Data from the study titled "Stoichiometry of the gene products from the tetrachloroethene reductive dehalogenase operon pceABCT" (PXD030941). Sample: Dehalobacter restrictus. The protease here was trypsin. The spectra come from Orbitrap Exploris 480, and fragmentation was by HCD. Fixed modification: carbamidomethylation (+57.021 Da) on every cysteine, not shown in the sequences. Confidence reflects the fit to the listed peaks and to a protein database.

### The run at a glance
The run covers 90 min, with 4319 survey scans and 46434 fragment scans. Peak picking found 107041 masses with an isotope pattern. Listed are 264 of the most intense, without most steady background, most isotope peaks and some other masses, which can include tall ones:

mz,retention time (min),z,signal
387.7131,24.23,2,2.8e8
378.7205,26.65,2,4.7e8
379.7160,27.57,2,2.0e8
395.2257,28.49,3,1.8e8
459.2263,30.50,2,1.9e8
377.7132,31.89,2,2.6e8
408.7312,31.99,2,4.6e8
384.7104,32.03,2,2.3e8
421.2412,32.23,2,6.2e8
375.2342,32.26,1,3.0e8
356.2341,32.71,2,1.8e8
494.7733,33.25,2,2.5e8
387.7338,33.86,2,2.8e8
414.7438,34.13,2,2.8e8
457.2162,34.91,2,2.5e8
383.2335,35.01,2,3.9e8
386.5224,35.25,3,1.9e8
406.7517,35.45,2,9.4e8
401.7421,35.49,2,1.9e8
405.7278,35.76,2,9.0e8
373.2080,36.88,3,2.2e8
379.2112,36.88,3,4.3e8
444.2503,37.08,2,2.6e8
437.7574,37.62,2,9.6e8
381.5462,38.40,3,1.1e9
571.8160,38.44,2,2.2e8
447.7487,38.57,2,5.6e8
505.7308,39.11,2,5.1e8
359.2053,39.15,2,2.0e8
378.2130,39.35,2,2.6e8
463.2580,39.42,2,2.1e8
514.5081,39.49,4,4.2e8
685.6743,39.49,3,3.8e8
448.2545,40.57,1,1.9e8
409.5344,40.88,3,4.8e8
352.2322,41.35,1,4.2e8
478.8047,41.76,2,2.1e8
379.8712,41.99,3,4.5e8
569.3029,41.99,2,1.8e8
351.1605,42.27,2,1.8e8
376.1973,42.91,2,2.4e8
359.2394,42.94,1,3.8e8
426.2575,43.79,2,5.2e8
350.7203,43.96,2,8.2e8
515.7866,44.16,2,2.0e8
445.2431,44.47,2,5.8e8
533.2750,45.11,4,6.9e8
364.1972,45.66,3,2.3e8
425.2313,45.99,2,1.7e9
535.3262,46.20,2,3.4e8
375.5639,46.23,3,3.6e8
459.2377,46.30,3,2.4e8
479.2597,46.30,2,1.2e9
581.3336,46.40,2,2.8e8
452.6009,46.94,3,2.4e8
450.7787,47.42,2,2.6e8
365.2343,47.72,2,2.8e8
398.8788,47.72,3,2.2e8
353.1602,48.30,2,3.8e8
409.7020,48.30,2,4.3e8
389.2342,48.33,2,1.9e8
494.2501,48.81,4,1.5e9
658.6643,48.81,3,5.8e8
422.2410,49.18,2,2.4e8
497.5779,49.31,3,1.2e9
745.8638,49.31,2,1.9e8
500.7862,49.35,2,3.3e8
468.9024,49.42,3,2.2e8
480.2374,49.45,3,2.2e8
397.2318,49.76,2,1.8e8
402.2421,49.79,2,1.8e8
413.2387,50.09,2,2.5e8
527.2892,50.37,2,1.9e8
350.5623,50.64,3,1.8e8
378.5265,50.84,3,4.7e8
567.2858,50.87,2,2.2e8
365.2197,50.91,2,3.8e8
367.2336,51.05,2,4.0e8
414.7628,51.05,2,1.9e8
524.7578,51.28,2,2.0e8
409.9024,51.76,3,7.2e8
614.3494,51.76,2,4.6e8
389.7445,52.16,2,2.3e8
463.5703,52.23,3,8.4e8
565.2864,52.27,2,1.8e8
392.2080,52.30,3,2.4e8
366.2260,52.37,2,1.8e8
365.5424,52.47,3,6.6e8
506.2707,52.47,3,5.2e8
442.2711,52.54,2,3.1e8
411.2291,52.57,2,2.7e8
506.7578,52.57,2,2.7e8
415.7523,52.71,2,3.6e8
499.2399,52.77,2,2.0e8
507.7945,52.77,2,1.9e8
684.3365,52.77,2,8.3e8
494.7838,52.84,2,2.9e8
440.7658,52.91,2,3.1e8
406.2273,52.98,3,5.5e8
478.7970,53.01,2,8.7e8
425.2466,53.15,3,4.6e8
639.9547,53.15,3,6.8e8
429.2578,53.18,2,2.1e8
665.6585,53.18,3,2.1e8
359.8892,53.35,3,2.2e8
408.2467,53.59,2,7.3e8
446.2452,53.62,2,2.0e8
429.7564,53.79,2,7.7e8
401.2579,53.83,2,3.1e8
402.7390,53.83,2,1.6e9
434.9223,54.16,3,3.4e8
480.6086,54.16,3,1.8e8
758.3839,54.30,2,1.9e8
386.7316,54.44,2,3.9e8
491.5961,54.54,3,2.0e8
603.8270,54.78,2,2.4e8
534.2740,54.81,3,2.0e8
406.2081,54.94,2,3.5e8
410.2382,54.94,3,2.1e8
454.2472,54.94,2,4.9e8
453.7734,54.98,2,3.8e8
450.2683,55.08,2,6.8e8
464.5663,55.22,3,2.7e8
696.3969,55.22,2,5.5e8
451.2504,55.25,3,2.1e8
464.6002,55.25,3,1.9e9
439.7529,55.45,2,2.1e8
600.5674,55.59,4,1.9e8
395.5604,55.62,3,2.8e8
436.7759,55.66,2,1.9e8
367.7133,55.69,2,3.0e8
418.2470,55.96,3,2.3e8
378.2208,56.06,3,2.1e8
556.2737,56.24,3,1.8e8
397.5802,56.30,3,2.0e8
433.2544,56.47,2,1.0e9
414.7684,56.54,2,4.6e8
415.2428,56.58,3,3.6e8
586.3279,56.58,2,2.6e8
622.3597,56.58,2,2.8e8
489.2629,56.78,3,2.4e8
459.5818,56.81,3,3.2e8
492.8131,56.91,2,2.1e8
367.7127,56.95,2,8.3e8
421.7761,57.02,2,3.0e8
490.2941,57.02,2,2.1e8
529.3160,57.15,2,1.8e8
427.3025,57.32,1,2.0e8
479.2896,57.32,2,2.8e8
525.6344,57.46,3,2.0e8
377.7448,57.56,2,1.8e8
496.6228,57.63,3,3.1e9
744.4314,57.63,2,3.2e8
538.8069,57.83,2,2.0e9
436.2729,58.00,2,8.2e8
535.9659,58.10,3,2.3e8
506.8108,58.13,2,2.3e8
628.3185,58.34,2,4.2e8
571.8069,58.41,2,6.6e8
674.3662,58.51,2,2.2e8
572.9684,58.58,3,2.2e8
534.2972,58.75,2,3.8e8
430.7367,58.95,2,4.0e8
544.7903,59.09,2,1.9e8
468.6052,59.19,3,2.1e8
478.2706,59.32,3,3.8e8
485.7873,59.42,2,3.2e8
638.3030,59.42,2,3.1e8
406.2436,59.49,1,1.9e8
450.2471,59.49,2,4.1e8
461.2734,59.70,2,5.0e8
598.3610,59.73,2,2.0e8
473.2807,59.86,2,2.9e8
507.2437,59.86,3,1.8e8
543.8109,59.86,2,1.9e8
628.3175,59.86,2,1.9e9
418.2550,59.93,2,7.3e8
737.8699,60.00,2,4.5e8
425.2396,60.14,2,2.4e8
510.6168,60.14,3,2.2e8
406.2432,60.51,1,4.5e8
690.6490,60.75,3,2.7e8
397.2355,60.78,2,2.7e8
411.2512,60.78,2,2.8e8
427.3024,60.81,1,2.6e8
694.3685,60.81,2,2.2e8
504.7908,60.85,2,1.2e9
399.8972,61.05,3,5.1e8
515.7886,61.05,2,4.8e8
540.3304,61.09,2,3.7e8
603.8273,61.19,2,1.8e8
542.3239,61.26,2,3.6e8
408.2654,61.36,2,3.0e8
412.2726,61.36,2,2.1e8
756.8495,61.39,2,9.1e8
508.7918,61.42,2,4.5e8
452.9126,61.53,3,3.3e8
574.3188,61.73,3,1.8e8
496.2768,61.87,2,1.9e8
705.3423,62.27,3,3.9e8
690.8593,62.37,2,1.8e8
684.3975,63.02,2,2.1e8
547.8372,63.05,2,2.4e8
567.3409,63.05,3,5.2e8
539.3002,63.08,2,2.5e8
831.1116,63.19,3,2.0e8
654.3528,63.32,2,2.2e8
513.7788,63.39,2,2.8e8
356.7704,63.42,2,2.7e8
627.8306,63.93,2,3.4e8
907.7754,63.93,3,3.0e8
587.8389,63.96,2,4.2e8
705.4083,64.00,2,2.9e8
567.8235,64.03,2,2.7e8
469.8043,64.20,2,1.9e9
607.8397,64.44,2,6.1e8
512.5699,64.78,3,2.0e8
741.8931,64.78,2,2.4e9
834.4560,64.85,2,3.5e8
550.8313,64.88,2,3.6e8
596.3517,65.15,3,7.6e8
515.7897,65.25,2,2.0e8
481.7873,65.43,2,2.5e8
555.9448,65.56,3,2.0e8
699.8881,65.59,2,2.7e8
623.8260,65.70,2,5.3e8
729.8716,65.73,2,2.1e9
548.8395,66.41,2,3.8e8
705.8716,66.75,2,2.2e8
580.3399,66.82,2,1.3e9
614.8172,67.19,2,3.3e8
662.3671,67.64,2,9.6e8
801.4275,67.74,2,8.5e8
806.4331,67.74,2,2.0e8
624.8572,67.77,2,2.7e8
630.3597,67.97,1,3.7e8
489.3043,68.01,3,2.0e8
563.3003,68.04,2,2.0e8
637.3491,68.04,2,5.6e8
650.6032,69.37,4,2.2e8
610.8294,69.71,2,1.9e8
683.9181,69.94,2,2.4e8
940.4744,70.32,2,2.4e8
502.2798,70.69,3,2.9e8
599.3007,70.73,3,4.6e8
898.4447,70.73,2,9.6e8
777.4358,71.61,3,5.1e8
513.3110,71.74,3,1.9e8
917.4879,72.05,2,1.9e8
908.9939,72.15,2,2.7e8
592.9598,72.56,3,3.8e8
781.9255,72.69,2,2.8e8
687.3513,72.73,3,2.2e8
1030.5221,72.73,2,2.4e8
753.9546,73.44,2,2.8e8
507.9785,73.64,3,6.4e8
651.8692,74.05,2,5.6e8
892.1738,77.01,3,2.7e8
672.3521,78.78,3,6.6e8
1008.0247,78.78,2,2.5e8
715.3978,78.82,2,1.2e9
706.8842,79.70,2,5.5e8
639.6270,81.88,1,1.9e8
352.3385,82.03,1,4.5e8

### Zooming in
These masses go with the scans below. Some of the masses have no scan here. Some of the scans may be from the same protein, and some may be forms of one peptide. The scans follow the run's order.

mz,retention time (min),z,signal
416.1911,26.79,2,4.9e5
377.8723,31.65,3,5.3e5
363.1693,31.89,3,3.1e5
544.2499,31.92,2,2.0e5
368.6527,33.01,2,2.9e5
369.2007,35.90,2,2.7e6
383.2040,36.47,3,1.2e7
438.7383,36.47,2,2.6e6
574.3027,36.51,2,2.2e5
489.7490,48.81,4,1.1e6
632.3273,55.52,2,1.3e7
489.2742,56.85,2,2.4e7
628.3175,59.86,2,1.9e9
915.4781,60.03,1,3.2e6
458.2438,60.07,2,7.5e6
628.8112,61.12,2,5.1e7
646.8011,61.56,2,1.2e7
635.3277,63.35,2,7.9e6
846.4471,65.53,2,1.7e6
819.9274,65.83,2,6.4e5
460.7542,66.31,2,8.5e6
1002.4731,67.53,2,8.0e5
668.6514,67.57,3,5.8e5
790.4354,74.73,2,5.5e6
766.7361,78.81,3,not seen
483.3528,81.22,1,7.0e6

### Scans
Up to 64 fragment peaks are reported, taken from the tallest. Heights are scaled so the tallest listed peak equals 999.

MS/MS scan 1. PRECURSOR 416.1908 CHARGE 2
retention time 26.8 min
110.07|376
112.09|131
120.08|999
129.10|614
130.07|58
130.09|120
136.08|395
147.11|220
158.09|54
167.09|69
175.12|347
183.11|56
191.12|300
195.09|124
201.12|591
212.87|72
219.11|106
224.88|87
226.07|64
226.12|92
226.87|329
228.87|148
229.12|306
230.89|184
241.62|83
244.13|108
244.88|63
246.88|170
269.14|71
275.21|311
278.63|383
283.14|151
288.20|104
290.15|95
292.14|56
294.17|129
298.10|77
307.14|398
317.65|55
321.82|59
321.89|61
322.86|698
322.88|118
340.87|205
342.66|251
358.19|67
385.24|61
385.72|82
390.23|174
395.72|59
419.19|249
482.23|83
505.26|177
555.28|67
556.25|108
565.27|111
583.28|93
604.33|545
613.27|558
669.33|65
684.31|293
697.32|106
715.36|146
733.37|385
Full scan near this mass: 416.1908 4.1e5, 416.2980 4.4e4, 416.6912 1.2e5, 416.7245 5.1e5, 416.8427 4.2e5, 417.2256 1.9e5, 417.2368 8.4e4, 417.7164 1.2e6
Annotation:
  175.12 y1
  290.15 y2
  419.19 y3
  556.25 y4
  278.63 y4^2
  613.27 y5
  307.14 y5^2
  684.31 y6
  342.66 y6^2
  219.11 b2
  158.09 y1-NH3
  191.12 a2
  110.07 imm. H
  112.09 imm. R-NH3
  120.08 imm. F
Sequence: FAGHEDR (prob. 0.99)
Source protein: L-lysine 2,3-aminomutase (ablA, A0A857DHG4)

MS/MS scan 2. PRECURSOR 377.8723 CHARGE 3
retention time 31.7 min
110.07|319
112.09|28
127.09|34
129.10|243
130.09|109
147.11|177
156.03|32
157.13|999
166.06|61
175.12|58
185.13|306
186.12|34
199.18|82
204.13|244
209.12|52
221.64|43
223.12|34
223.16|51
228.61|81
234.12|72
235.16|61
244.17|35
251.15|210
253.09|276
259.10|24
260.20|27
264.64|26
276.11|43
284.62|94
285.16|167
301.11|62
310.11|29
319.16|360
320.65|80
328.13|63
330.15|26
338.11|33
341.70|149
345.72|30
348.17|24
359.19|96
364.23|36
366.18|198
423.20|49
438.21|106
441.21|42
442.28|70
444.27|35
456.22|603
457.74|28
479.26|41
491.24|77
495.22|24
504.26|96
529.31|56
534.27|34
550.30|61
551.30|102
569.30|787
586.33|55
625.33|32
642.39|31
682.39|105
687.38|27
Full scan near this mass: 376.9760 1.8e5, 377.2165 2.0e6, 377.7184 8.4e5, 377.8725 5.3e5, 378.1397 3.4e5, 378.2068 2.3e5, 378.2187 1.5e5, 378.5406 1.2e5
Annotation:
  175.12 y1
  442.28 y4
  221.64 y4^2
  529.31 y5
  586.33 y6
  687.38 y7
  223.12 b4^2
  569.30 y6-NH3
  285.16 y6-NH3^2
  264.64 b5-H2O^2
  110.07 imm. H
  112.09 imm. R-NH3
Sequence: HVAHTGSPLGR (prob. 0.99)
Source protein: Glutamate synthase large subunit (gltB, A0A857DK72)
Probably co-isolated: ALLHDGK, 2+, precursor 377.22. Ions: y1 147.11, b2 185.13, y2 204.13, y3 319.16, y4 456.22, b5 550.30, y6 682.39

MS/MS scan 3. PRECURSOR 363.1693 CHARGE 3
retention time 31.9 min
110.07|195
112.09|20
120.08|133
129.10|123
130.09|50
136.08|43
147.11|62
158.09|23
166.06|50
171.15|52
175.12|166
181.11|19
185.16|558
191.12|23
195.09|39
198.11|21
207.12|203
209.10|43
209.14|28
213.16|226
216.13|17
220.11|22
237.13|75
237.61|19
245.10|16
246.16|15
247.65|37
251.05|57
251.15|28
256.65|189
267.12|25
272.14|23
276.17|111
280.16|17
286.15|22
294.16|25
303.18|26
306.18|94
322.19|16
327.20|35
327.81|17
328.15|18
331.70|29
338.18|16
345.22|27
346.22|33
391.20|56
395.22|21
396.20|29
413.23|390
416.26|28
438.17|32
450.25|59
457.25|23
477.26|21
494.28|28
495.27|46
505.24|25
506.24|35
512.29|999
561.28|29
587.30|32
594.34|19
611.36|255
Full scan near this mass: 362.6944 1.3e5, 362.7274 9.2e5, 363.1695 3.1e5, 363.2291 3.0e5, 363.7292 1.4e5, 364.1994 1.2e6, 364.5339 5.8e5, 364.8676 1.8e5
Annotation:
  175.12 y1
  303.18 y2
  450.25 y3
  195.09 b2
  438.17 b4
  158.09 y1-NH3
  286.15 y2-NH3
  561.28 y4-H2O
  110.07 imm. H
  112.09 imm. R-NH3
  120.08 imm. F
Sequence: GHQDAEFQR (prob. 0.90)
Source protein: Uncharacterized protein (GQ588_07840, A0A857DI03)

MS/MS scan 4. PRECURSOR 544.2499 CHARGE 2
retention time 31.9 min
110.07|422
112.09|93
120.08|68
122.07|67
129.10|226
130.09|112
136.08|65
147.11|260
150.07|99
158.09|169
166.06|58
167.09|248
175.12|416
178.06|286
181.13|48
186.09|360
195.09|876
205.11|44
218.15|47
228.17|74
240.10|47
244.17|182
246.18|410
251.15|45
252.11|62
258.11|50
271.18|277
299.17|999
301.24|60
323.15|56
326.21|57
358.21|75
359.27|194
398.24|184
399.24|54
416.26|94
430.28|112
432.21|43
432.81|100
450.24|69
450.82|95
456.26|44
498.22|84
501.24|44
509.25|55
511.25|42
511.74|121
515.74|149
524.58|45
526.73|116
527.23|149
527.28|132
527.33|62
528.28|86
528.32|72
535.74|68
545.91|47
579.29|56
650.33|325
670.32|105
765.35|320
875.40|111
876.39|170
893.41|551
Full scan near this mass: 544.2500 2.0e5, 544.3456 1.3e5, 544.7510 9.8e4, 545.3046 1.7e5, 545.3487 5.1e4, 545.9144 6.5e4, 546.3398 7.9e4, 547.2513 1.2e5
Same neutral mass as scan 3, in a different charge state and at about the same time. Shared peaks include scan 3's b2, y1 and y3.
Annotation:
  175.12 y1
  450.24 y3
  579.29 y4
  650.33 y5
  765.35 y6
  893.41 y7
  515.74 y8^2
  195.09 b2
  323.15 b3
  158.09 y1-NH3
  875.40 y7-H2O
  876.39 y7-NH3
  167.09 a2
  535.74 parent-NH3^2
  110.07 imm. H
  112.09 imm. R-NH3
  120.08 imm. F
Sequence: GHQDAEFQR (prob. 0.99)
Source protein: Uncharacterized protein (GQ588_07840, A0A857DI03)

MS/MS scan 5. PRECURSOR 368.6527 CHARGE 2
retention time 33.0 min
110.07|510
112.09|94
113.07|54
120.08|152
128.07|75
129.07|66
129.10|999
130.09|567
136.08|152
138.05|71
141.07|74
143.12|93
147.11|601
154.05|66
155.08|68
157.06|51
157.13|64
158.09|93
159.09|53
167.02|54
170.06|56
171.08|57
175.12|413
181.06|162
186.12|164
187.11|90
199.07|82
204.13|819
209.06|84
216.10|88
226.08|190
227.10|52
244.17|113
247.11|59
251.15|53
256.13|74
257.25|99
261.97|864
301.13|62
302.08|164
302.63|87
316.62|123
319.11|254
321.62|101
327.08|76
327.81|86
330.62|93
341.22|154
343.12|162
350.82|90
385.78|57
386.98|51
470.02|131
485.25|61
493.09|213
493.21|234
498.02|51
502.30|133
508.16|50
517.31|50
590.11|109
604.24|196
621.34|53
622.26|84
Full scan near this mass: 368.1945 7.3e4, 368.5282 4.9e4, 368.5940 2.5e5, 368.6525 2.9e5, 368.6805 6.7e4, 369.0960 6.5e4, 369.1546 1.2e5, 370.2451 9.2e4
Annotation: no assignments
Sequence: not identified

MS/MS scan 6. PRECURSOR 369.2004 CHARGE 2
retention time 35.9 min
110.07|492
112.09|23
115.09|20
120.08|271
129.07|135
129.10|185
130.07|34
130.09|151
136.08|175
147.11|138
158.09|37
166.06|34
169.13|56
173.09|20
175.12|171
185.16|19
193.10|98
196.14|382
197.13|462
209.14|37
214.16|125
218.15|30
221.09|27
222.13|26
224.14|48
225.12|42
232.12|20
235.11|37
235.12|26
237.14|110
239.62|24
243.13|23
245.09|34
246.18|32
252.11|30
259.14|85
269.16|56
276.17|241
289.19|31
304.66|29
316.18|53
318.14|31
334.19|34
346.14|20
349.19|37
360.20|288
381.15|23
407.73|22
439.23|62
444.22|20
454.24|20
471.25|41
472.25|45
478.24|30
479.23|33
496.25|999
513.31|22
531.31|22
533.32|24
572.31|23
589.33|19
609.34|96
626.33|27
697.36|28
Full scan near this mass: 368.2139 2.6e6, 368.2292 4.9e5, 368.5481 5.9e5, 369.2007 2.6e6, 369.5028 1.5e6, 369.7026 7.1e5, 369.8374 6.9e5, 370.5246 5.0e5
Annotation: no assignments
Sequence: no confident match

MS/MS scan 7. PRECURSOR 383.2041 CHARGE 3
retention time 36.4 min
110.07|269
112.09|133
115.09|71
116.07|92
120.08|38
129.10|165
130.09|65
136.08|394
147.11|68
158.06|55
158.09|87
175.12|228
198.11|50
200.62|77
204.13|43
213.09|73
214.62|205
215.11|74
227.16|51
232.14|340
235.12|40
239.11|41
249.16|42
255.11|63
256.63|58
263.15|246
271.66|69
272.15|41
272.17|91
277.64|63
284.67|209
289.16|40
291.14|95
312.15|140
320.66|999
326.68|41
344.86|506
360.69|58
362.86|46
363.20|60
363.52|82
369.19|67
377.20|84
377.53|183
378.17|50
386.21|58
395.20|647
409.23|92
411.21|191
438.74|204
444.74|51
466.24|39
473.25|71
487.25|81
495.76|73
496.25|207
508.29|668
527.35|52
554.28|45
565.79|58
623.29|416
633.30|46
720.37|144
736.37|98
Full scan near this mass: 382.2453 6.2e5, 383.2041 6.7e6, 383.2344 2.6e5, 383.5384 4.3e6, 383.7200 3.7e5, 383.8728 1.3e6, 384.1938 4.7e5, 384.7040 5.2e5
Annotation:
  175.12 y1
  232.14 y2
  395.20 y3
  198.11 y3^2
  508.29 y4
  720.37 y6
  360.69 y6^2
  438.74 y7^2
  344.86 y8^3
  214.62 b3^2
  263.15 b4^2
  320.66 b5^2
  377.20 b6^2
  487.25 b8^2
  158.09 y1-NH3
  215.11 y2-NH3
  255.11 b2-NH3
  411.21 b3-NH3
  623.29 b5-NH3
  312.15 b5-NH3^2
  736.37 b6-NH3
  377.53 parent-NH3^3
  213.09 int(PD)
  369.19 int(RPD)
  112.09 imm. R-NH3
  136.08 imm. Y
Sequence: DRRPDLYGR (prob. 0.99)
Source protein: N-carbamoylputrescine amidase (aguB, A0A857DIG3)

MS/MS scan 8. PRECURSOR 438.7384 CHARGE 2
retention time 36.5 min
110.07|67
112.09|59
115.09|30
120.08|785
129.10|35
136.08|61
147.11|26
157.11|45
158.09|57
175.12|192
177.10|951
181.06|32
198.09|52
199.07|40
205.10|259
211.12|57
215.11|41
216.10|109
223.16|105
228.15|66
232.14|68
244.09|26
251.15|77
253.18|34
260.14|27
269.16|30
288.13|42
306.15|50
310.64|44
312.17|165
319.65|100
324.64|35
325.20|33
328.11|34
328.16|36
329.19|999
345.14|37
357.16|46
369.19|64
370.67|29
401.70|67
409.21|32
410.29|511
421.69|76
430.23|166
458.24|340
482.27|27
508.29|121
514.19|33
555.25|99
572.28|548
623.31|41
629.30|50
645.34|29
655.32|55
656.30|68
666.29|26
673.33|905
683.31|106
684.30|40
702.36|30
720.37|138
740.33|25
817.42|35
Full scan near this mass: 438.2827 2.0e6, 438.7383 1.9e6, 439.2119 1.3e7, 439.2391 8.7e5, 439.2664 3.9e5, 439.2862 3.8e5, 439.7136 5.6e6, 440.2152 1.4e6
Against scan 7, the neutral mass is about 271.13 Da lighter. Shared peaks include scan 7's y1, y2, y4 and y6.
Annotation:
  175.12 y1
  232.14 y2
  508.29 y4
  623.31 y5
  720.37 y6
  369.19 b3
  482.27 b4
  645.34 b5
  702.36 b6
  157.11 y1-H2O
  158.09 y1-NH3
  215.11 y2-NH3
  430.23 parent-NH3^2
  112.09 imm. R-NH3
  136.08 imm. Y
Sequence: RPDLYGR (prob. 0.90)
Source protein: N-carbamoylputrescine amidase (aguB, A0A857DIG3)
Probably co-isolated: GFTNEPGR, 2+, precursor 439.21. Ions: b2 205.10, b3 306.15, y3 329.19, y4 458.24, y5 572.28, y6 673.33

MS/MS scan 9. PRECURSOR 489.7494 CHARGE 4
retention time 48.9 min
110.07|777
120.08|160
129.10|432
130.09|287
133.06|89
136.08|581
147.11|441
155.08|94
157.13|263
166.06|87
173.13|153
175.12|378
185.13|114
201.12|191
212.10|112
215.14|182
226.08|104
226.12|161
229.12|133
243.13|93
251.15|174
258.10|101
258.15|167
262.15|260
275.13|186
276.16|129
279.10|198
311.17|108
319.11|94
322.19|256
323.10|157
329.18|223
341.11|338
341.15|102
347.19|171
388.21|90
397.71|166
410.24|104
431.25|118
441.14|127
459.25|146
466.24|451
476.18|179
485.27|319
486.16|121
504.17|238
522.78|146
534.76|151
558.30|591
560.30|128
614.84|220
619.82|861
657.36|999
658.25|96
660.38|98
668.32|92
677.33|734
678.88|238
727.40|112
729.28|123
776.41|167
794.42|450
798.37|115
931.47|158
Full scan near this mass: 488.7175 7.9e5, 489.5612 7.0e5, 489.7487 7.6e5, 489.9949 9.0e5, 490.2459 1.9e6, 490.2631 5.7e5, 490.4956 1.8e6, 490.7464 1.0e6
Annotation: no assignments
Sequence: no confident match

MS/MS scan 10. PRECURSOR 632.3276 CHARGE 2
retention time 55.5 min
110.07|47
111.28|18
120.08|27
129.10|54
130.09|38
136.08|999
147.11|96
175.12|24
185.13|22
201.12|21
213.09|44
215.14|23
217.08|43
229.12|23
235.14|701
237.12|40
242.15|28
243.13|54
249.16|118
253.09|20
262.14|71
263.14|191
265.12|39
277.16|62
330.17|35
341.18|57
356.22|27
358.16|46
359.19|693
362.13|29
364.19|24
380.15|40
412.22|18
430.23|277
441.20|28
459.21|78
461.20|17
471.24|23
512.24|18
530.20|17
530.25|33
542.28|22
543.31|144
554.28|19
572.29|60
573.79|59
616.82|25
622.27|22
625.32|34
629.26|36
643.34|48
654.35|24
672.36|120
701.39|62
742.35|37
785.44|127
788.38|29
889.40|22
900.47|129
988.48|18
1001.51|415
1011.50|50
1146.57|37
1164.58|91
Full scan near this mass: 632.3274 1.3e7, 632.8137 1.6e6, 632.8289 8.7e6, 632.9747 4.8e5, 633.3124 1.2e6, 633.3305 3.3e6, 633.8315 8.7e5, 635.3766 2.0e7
Annotation:
  147.11 y1
  262.14 y2
  359.19 y3
  430.23 y4
  543.31 y5
  672.36 y6
  785.44 y7
  900.47 y8
  1001.51 y9
  1164.58 y10
  263.14 b2
  364.19 b3
  129.10 y1-H2O
  130.09 y1-NH3
  341.18 y3-H2O
  412.22 y4-H2O
  654.35 y6-H2O
  1146.57 y10-H2O
  573.79 y10-H2O^2
  461.20 b4-H2O
  235.14 a2
  185.13 int(LA)
  201.12 int(DL-CO)
  213.09 int(PD)
  215.14 int(LE-CO)
  217.08 int(TD)
  229.12 int(DL)
  237.12 int(YT-CO)
  243.13 int(LE)
  265.12 int(YT)
  330.17 int(TDL)
  356.22 int(LEL)
  358.16 int(DLE)
  362.13 int(YTD-H2O)
  380.15 int(YTD)
  459.21 int(TDLE)
  471.24 int(DLEL)
  136.08 imm. Y
Sequence: VYTDLELAPDK (prob. 0.99)

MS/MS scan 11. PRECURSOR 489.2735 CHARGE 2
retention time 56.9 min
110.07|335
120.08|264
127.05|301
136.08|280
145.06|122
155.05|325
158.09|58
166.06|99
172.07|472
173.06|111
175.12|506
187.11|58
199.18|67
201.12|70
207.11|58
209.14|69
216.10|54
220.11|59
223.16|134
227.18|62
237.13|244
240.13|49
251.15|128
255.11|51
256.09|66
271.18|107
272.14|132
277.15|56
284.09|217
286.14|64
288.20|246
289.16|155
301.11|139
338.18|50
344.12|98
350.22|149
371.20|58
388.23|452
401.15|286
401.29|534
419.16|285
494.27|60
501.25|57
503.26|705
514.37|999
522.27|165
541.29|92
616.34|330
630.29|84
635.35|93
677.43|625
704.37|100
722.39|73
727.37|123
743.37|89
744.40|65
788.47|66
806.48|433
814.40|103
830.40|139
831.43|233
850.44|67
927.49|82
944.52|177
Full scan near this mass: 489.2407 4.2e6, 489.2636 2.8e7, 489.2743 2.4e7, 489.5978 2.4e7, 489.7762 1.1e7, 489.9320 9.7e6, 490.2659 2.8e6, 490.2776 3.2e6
Annotation:
  175.12 y1
  288.20 y2
  401.29 y3
  514.37 y4
  677.43 y5
  806.48 y6
  172.07 b2
  301.11 b3
  158.09 y1-NH3
  271.18 y2-NH3
  788.47 y6-H2O
  155.05 b2-NH3
  284.09 b3-NH3
  199.18 int(LI-CO)
  227.18 int(LI)
  277.15 int(YL)
  136.08 imm. Y
Sequence: GNEYLILR (prob. 0.99)
Source protein: Co-chaperonin GroES (groES, A0A857DJ27)

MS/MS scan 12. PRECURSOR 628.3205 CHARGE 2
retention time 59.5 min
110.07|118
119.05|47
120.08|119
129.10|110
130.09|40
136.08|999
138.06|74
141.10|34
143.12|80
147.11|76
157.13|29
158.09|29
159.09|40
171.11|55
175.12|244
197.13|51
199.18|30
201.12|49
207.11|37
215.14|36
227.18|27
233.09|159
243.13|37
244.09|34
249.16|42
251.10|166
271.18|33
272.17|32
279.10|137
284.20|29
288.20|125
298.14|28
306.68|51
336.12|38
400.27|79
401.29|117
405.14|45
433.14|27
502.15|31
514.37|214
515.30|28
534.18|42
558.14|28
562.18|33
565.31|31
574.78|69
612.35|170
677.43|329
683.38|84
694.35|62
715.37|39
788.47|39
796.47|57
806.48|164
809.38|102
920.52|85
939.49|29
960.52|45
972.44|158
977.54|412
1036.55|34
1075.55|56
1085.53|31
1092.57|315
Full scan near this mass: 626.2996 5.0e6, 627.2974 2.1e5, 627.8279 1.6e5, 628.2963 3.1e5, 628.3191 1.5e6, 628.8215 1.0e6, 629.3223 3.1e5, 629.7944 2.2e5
Against scan 11, this peptide measures about 278.09 Da heavier. Recurring here: that scan's y1, y2, y3, y4, y5 and y6.
Annotation:
  175.12 y1
  288.20 y2
  401.29 y3
  514.37 y4
  677.43 y5
  806.48 y6
  920.52 y7
  977.54 y8
  1092.57 y9
  279.10 b2
  336.12 b3
  158.09 y1-NH3
  271.18 y2-NH3
  788.47 y6-H2O
  960.52 y8-NH3
  1075.55 y9-NH3
  433.14 b4-NH3
  562.18 b5-NH3
  251.10 a2
  199.18 int(LI-CO)
  227.18 int(LI)
  244.09 int(NE)
  136.08 imm. Y
Sequence: YDGNEYLILR (prob. 0.99)
Source protein: Co-chaperonin GroES (groES, A0A857DJ27)

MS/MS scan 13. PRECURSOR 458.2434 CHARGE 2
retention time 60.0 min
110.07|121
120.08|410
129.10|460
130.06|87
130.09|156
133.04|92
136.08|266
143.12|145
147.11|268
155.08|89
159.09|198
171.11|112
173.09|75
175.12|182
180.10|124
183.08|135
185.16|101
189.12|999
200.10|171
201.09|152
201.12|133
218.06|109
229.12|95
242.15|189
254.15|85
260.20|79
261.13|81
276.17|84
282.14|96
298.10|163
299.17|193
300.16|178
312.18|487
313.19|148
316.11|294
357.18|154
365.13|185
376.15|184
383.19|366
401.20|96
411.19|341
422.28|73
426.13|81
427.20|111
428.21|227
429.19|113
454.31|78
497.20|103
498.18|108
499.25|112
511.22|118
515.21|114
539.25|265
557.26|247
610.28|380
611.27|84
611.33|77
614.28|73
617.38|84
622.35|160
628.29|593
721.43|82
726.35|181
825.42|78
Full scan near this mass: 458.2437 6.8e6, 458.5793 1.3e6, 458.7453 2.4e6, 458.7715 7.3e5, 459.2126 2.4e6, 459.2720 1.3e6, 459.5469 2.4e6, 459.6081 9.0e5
Annotation:
  189.12 y2
  201.09 b2
  316.11 b3
  429.19 b4
  557.26 b5
  628.29 b6
  171.11 y2-H2O
  183.08 b2-H2O
  298.10 b3-H2O
  411.19 b4-H2O
  610.28 b6-H2O
  611.27 b6-NH3
  173.09 a2
  401.20 a4
  299.17 int(QAV)
  300.16 int(ADI)
  313.19 int(IQA)
  357.18 int(DIQ)
  428.21 int(ADIQ)
Sequence: EADIQAVIG (prob. 0.90)
Source protein: Co-chaperonin GroES (groES, A0A857DJ27)
Probably co-isolated: CGFWVDAIDHR, 3+, precursor 459.21. Ions: y1 175.12, b2 218.06, y2 312.18, b3 365.13, y3 427.20, y5 611.33, y6 726.35, y7 825.42

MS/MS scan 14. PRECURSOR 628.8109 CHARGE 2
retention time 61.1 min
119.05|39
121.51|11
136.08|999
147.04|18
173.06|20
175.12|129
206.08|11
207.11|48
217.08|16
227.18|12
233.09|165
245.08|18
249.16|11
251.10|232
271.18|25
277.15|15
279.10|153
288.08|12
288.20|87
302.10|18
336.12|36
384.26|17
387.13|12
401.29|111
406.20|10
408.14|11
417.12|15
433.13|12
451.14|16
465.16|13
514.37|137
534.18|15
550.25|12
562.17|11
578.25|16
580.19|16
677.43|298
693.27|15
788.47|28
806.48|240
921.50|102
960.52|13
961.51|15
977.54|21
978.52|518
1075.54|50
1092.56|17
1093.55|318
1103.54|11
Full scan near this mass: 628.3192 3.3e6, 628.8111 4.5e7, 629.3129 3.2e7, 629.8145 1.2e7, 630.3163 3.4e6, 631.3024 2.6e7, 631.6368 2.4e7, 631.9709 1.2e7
Compared with scan 12, the neutral mass is about 0.98 Da heavier. Recurring here: that scan's b2, b3, y1, y2, y3, y4, y5 and y6. Shifted by that mass: scan 12's y7 to 921.50, y8 to 978.52, y9 to 1093.55.
Annotation:
  175.12 y1
  288.20 y2
  401.29 y3
  514.37 y4
  677.43 y5
  806.48 y6
  921.50 y7
  978.52 y8
  1093.55 y9
  279.10 b2
  336.12 b3
  451.14 b4
  580.19 b5
  271.18 y2-NH3
  384.26 y3-NH3
  788.47 y6-H2O
  960.52 y8-H2O
  1075.54 y9-H2O
  433.13 b4-H2O
  562.17 b5-H2O
  251.10 a2
  173.06 int(DG)
  217.08 int(N[+0.9840]E-CO)
  227.18 int(LI)
  245.08 int(N[+0.9840]E)
  249.16 int(YL-CO)
  277.15 int(YL)
  288.08 int(DGN[+0.9840])
  302.10 int(GN[+0.9840]E)
  406.20 int(EYL)
  408.14 int(N[+0.9840]EY)
  417.12 int(DGN[+0.9840]E)
  465.16 int(GN[+0.9840]EY)
  136.08 imm. Y
  961.51 y8-H2O+i
Sequence: YDGN[+0.9840]EYLILR (prob. 0.99)
Source protein: Co-chaperonin GroES (groES, A0A857DJ27)

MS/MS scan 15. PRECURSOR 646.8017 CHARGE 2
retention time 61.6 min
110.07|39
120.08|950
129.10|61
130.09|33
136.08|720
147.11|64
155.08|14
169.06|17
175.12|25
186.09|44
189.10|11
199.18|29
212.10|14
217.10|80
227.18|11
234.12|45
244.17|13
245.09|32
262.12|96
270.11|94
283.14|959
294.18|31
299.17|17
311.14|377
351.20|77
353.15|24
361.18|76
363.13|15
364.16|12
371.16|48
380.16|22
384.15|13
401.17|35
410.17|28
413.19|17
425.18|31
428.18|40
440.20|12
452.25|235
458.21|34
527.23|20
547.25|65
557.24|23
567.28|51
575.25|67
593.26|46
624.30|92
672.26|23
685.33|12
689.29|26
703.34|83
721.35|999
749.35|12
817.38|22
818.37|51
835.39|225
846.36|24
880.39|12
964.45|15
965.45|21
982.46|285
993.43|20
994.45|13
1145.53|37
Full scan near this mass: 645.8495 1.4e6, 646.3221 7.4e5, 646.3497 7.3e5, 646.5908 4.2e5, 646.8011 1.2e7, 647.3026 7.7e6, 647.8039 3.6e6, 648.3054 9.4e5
Annotation:
  147.11 y1
  294.18 y2
  351.20 y3
  452.25 y4
  567.28 y5
  624.30 y6
  721.35 y7
  361.18 y7^2
  835.39 y8
  982.46 y9
  1145.53 y10
  311.14 b2
  458.21 b3
  129.10 y1-H2O
  130.09 y1-NH3
  703.34 y7-H2O
  817.38 y8-H2O
  818.37 y8-NH3
  964.45 y9-H2O
  440.20 b3-H2O
  283.14 a2
  155.08 int(PG)
  212.10 int(NP)
  234.12 int(FN-CO)
  262.12 int(FN)
  270.11 int(PGD)
  371.16 int(PGDT)
  384.15 int(NPGD)
  425.18 int(YFN)
  428.18 int(PGDTG)
  575.25 int(PGDTGF)
  120.08 imm. F
  136.08 imm. Y
Sequence: FYFNPGDTGFK (prob. 0.99)
Source protein: N-carbamoylputrescine amidase (aguB, A0A857DIG3)

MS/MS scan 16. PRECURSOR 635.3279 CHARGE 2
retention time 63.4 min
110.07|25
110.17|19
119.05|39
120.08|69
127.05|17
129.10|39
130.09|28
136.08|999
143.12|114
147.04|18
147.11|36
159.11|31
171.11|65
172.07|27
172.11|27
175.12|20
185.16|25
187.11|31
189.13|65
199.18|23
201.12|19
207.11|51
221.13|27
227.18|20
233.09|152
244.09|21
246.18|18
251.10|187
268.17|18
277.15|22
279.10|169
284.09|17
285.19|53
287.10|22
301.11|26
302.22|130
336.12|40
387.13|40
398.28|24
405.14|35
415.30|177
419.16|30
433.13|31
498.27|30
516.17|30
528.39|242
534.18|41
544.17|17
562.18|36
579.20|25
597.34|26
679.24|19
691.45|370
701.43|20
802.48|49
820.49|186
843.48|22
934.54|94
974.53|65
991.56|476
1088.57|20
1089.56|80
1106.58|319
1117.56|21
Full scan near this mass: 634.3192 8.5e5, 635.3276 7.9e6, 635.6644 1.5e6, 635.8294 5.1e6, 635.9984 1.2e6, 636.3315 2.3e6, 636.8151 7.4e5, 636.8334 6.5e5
Against scan 12, this peptide measures about 14.01 Da heavier. The peaks in common include scan 12's b2 and b3. Shifted by that mass: scan 12's y1 to 189.13, y2 to 302.22, y3 to 415.30, y4 to 528.39, y5 to 691.45.
Annotation:
  189.13 y1
  302.22 y2
  415.30 y3
  528.39 y4
  691.45 y5
  820.49 y6
  934.54 y7
  991.56 y8
  1106.58 y9
  279.10 b2
  336.12 b3
  579.20 b5
  172.11 y1-NH3
  285.19 y2-NH3
  398.28 y3-NH3
  802.48 y6-H2O
  974.53 y8-NH3
  1088.57 y9-H2O
  1089.56 y9-NH3
  433.13 b4-NH3
  562.18 b5-NH3
  251.10 a2
  172.07 int(GN)
  199.18 int(LI-CO)
  227.18 int(LI)
  244.09 int(NE)
  277.15 int(YL)
  287.10 int(DGN)
  301.11 int(GNE)
  136.08 imm. Y
Sequence: YDGNEYLILR[+14.0157] (prob. 0.90)
Source protein: Co-chaperonin GroES (groES, A0A857DJ27)

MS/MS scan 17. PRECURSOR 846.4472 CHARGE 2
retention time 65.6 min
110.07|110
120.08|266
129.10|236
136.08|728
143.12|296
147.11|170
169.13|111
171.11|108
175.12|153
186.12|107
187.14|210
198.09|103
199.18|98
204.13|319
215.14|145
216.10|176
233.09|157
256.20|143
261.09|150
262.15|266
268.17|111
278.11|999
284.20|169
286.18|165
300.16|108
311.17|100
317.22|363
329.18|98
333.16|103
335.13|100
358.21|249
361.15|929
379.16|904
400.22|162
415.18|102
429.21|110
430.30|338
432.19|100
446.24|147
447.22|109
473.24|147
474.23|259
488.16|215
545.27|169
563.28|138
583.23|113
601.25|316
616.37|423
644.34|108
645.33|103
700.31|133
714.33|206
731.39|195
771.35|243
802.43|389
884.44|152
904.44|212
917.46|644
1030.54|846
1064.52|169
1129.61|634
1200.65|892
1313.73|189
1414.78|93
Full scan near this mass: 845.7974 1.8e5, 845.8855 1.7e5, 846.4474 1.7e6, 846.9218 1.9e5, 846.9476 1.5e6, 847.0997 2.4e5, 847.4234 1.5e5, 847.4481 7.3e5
Annotation:
  147.11 y1
  204.13 y2
  317.22 y3
  430.30 y4
  616.37 y6
  731.39 y7
  802.43 y8
  917.46 y9
  1030.54 y10
  1129.61 y11
  1200.65 y12
  1313.73 y13
  1414.78 y14
  278.11 b2
  379.16 b3
  563.28 b5
  129.10 y1-H2O
  186.12 y2-H2O
  261.09 b2-NH3
  361.15 b3-H2O
  474.23 b4-H2O
  545.27 b5-H2O
  644.34 b6-H2O
  645.33 b6-NH3
  143.12 int(AV-CO)
  171.11 int(AV)
  187.14 int(TI-CO)
  198.09 int(NT-H2O)
  215.14 int(TI)
  216.10 int(NT)
  268.17 int(TIA-H2O)
  284.20 int(IAV)
  286.18 int(TIA)
  300.16 int(IDA)
  311.17 int(NTI-H2O)
  329.18 int(NTI)
  400.22 int(NTIA)
  415.18 int(IDAD)
  136.08 imm. Y
Sequence: YNTIAVIDADGEILGK (prob. 0.99)
Source protein: N-carbamoylputrescine amidase (aguB, A0A857DIG3)

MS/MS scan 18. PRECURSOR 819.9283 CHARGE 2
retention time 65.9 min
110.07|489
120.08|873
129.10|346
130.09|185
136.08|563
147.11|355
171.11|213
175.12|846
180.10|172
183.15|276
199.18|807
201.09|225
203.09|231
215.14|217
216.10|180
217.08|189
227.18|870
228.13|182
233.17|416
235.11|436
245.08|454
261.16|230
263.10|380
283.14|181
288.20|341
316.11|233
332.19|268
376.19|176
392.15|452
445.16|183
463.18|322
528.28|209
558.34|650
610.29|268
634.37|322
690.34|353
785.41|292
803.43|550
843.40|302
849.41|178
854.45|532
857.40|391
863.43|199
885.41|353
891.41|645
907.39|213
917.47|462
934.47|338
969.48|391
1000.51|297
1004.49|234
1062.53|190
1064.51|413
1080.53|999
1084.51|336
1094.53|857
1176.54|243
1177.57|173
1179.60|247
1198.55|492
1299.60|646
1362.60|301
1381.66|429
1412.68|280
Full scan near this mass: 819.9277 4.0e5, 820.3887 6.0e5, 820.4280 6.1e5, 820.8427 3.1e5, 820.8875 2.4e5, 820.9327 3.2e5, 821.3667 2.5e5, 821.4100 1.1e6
Annotation:
  175.12 y1
  288.20 y2
  634.37 y6
  854.45 y8
  969.48 y9
  1084.51 y10
  1198.55 y11
  1299.60 y12
  1412.68 y13
  227.18 b2
  199.18 a2
  120.08 imm. F
  136.08 imm. Y
Sequence: ILLTNDDGYFAAGLR (prob. 0.99)
Source protein: 5'-nucleotidase SurE (surE, A0A857DIF2)

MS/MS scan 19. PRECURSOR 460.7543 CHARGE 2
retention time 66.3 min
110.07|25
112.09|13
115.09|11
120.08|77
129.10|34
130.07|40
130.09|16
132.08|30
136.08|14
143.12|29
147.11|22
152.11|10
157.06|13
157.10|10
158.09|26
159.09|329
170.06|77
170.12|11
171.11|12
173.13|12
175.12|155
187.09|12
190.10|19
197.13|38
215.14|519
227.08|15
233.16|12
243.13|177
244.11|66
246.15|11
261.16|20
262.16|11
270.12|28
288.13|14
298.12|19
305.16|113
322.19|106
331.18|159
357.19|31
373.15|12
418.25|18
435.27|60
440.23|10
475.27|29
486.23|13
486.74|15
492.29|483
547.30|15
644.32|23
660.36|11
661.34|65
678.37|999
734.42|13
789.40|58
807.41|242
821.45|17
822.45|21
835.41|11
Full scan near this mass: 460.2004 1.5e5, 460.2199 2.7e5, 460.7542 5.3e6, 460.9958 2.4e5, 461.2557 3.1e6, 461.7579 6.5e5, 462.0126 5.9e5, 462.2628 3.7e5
Annotation:
  175.12 y1
  322.19 y2
  435.27 y3
  492.29 y4
  678.37 y5
  807.41 y6
  243.13 b2
  486.23 b4
  158.09 y1-NH3
  305.16 y2-NH3
  418.25 y3-NH3
  475.27 y4-NH3
  661.34 y5-NH3
  331.18 y5-NH3^2
  789.40 y6-H2O
  215.14 a2
  143.12 int(GI-CO)
  171.11 int(GI)
  233.16 int(IF-CO)
  244.11 int(WG)
  261.16 int(IF)
  357.19 int(WGI)
  373.15 int(EWG)
  112.09 imm. R-NH3
  120.08 imm. F
  159.09 imm. W
Sequence: LEWGIFR (prob. 0.99)
Source protein: N-carbamoylputrescine amidase (aguB, A0A857DIG3)

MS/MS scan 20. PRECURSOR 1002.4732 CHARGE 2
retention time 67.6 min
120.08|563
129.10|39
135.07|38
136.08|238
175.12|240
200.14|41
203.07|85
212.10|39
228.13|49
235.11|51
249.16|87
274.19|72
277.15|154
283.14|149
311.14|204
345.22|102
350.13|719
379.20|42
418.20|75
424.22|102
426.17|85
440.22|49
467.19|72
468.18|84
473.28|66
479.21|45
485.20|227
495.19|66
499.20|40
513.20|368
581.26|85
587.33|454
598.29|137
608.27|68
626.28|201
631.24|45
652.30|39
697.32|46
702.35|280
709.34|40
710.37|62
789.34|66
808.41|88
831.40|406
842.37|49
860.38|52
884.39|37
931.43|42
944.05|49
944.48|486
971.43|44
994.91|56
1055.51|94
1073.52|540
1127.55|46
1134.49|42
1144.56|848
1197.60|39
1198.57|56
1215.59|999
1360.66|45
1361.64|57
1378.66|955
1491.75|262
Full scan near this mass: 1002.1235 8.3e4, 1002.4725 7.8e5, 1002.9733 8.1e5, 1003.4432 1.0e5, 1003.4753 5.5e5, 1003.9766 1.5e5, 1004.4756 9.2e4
Annotation:
  175.12 y1
  274.19 y2
  345.22 y3
  473.28 y4
  587.33 y5
  702.35 y6
  831.40 y7
  944.48 y8
  1073.52 y9
  1144.56 y10
  1215.59 y11
  1378.66 y12
  1491.75 y13
  203.07 b2
  350.13 b3
  513.20 b4
  626.28 b5
  789.34 b6
  860.38 b7
  931.43 b8
  1055.51 y9-H2O
  1197.60 y11-H2O
  1198.57 y11-NH3
  1360.66 y12-H2O
  1361.64 y12-NH3
  495.19 b4-H2O
  608.27 b5-H2O
  842.37 b7-H2O
  485.20 a4
  598.29 a5
  235.11 int(YA)
  249.16 int(YL-CO)
  277.15 int(YL)
  283.14 int(FY-CO)
  311.14 int(FY)
  424.22 int(FYL)
  426.17 int(DFY)
  440.22 int(YLY)
  120.08 imm. F
  136.08 imm. Y
Sequence: SDFYLYAAELEDNQAVR (prob. 0.99)
Source protein: N-carbamoylputrescine amidase (aguB, A0A857DIG3)

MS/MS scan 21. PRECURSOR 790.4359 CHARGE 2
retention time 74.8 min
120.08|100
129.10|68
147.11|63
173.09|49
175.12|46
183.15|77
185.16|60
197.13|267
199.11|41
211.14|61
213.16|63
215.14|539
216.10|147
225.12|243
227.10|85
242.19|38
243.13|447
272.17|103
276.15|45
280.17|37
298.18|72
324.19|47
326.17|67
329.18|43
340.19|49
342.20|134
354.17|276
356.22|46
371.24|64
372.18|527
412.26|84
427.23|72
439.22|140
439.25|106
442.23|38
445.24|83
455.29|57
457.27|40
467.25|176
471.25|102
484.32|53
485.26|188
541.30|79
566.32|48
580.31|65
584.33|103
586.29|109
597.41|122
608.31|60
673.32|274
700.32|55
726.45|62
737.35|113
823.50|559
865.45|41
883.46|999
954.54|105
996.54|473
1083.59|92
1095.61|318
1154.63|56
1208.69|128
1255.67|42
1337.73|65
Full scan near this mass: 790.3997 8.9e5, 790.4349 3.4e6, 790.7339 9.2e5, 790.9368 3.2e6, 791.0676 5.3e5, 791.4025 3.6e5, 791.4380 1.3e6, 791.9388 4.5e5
Annotation:
  147.11 y1
  276.15 y2
  439.22 y3
  586.29 y4
  673.32 y5
  883.46 y7
  442.23 y7^2
  996.54 y8
  1095.61 y9
  1208.69 y10
  1337.73 y11
  243.13 b2
  372.18 b3
  485.26 b4
  584.33 b5
  129.10 y1-H2O
  865.45 y7-H2O
  225.12 b2-H2O
  354.17 b3-H2O
  467.25 b4-H2O
  566.32 b5-H2O
  215.14 a2
  457.27 a4
  183.15 int(LP-CO)
  185.16 int(IV-CO)
  211.14 int(LP)
  213.16 int(IV)
  280.17 int(PIS-H2O)
  298.18 int(PIS)
  324.19 int(EIV-H2O)
  342.20 int(EIV)
  356.22 int(LEI)
  445.24 int(PISF)
  455.29 int(LEIV)
  608.31 int(PISFY)
  737.35 int(PISFYE)
  120.08 imm. F
Sequence: ELEIVLPISFYEK (prob. 0.99)
Source protein: N-carbamoylputrescine amidase (aguB, A0A857DIG3)

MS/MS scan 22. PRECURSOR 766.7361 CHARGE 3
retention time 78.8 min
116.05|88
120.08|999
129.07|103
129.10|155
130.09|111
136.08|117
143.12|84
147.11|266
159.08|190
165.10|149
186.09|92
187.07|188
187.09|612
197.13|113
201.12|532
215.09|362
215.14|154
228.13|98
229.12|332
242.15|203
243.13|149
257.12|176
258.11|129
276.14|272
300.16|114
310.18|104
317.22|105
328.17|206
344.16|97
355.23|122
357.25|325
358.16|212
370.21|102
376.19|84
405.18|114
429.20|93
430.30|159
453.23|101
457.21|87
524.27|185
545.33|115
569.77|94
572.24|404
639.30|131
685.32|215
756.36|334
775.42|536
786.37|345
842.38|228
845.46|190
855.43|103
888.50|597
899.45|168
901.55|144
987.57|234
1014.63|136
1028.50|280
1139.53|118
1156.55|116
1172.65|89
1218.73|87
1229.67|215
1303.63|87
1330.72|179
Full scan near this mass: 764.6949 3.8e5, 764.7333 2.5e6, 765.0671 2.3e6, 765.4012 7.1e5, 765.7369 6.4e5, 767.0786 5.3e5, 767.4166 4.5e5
Annotation:
  147.11 y1
  842.38 y6
  129.07 b2
  257.12 b3
  370.21 b4
  129.10 y1-H2O
  130.09 y1-NH3
  786.37 y12-H2O^2
  899.45 y14-H2O^2
  355.23 int(QII)
  120.08 imm. F
  136.08 imm. Y
Sequence: GAQIILLQELFETPYFCQK (prob. 0.30); alternatively another sequence or form (prob. 0.70)
Source protein: N-carbamoylputrescine amidase (aguB, A0A857DIG3), if the peptide is right

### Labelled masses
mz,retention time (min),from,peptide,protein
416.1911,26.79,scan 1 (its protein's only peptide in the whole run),FAGHEDR,ablA (rests on one peptide)
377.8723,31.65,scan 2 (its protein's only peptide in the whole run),HVAHTGSPLGR,gltB (rests on one peptide)
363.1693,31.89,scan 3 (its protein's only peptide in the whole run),GHQDAEFQR,Uncharacterized protein (A0A857DI03) (rests on one peptide)
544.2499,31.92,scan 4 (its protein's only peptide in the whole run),GHQDAEFQR,Uncharacterized protein (A0A857DI03) (rests on one peptide)
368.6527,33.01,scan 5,unlabelled,-
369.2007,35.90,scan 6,unlabelled,-
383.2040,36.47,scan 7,DRRPDLYGR,aguB
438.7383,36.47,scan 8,RPDLYGR,aguB
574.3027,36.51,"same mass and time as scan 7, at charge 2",DRRPDLYGR,aguB
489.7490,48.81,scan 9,unlabelled,-
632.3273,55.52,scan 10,VYTDLELAPDK,-
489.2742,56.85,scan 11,GNEYLILR,groES
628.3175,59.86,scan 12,YDGNEYLILR,groES
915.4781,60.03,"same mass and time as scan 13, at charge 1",EADIQAVIG,groES
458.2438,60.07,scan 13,EADIQAVIG,groES
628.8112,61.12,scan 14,YDGN[+0.9840]EYLILR,groES
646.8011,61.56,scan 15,FYFNPGDTGFK,aguB
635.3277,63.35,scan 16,YDGNEYLILR[+14.0157],groES
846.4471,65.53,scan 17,YNTIAVIDADGEILGK,aguB
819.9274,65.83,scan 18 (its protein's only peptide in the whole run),ILLTNDDGYFAAGLR,surE (rests on one peptide)
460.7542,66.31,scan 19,LEWGIFR,aguB
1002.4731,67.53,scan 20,SDFYLYAAELEDNQAVR,aguB
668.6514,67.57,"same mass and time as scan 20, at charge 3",SDFYLYAAELEDNQAVR,aguB
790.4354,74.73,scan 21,ELEIVLPISFYEK,aguB
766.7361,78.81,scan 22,GAQIILLQELFETPYFCQK (only a guess),"aguB, if the peptide is right"
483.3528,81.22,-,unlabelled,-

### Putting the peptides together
- Scans 7, 8, 15, 17, 19, 20 and 21: 7 peptides of N-carbamoylputrescine amidase (aguB, A0A857DIG3). These scans cover residues 56-72, 80-92, 98-113, 129-139 and 266-281 of its 293 residues. Scan 22 may belong here too.
- Scans 11, 12, 13, 14 and 16: 3 peptides of Co-chaperonin GroES (groES, A0A857DJ27). These scans cover residues 76-94 of its 94 residues.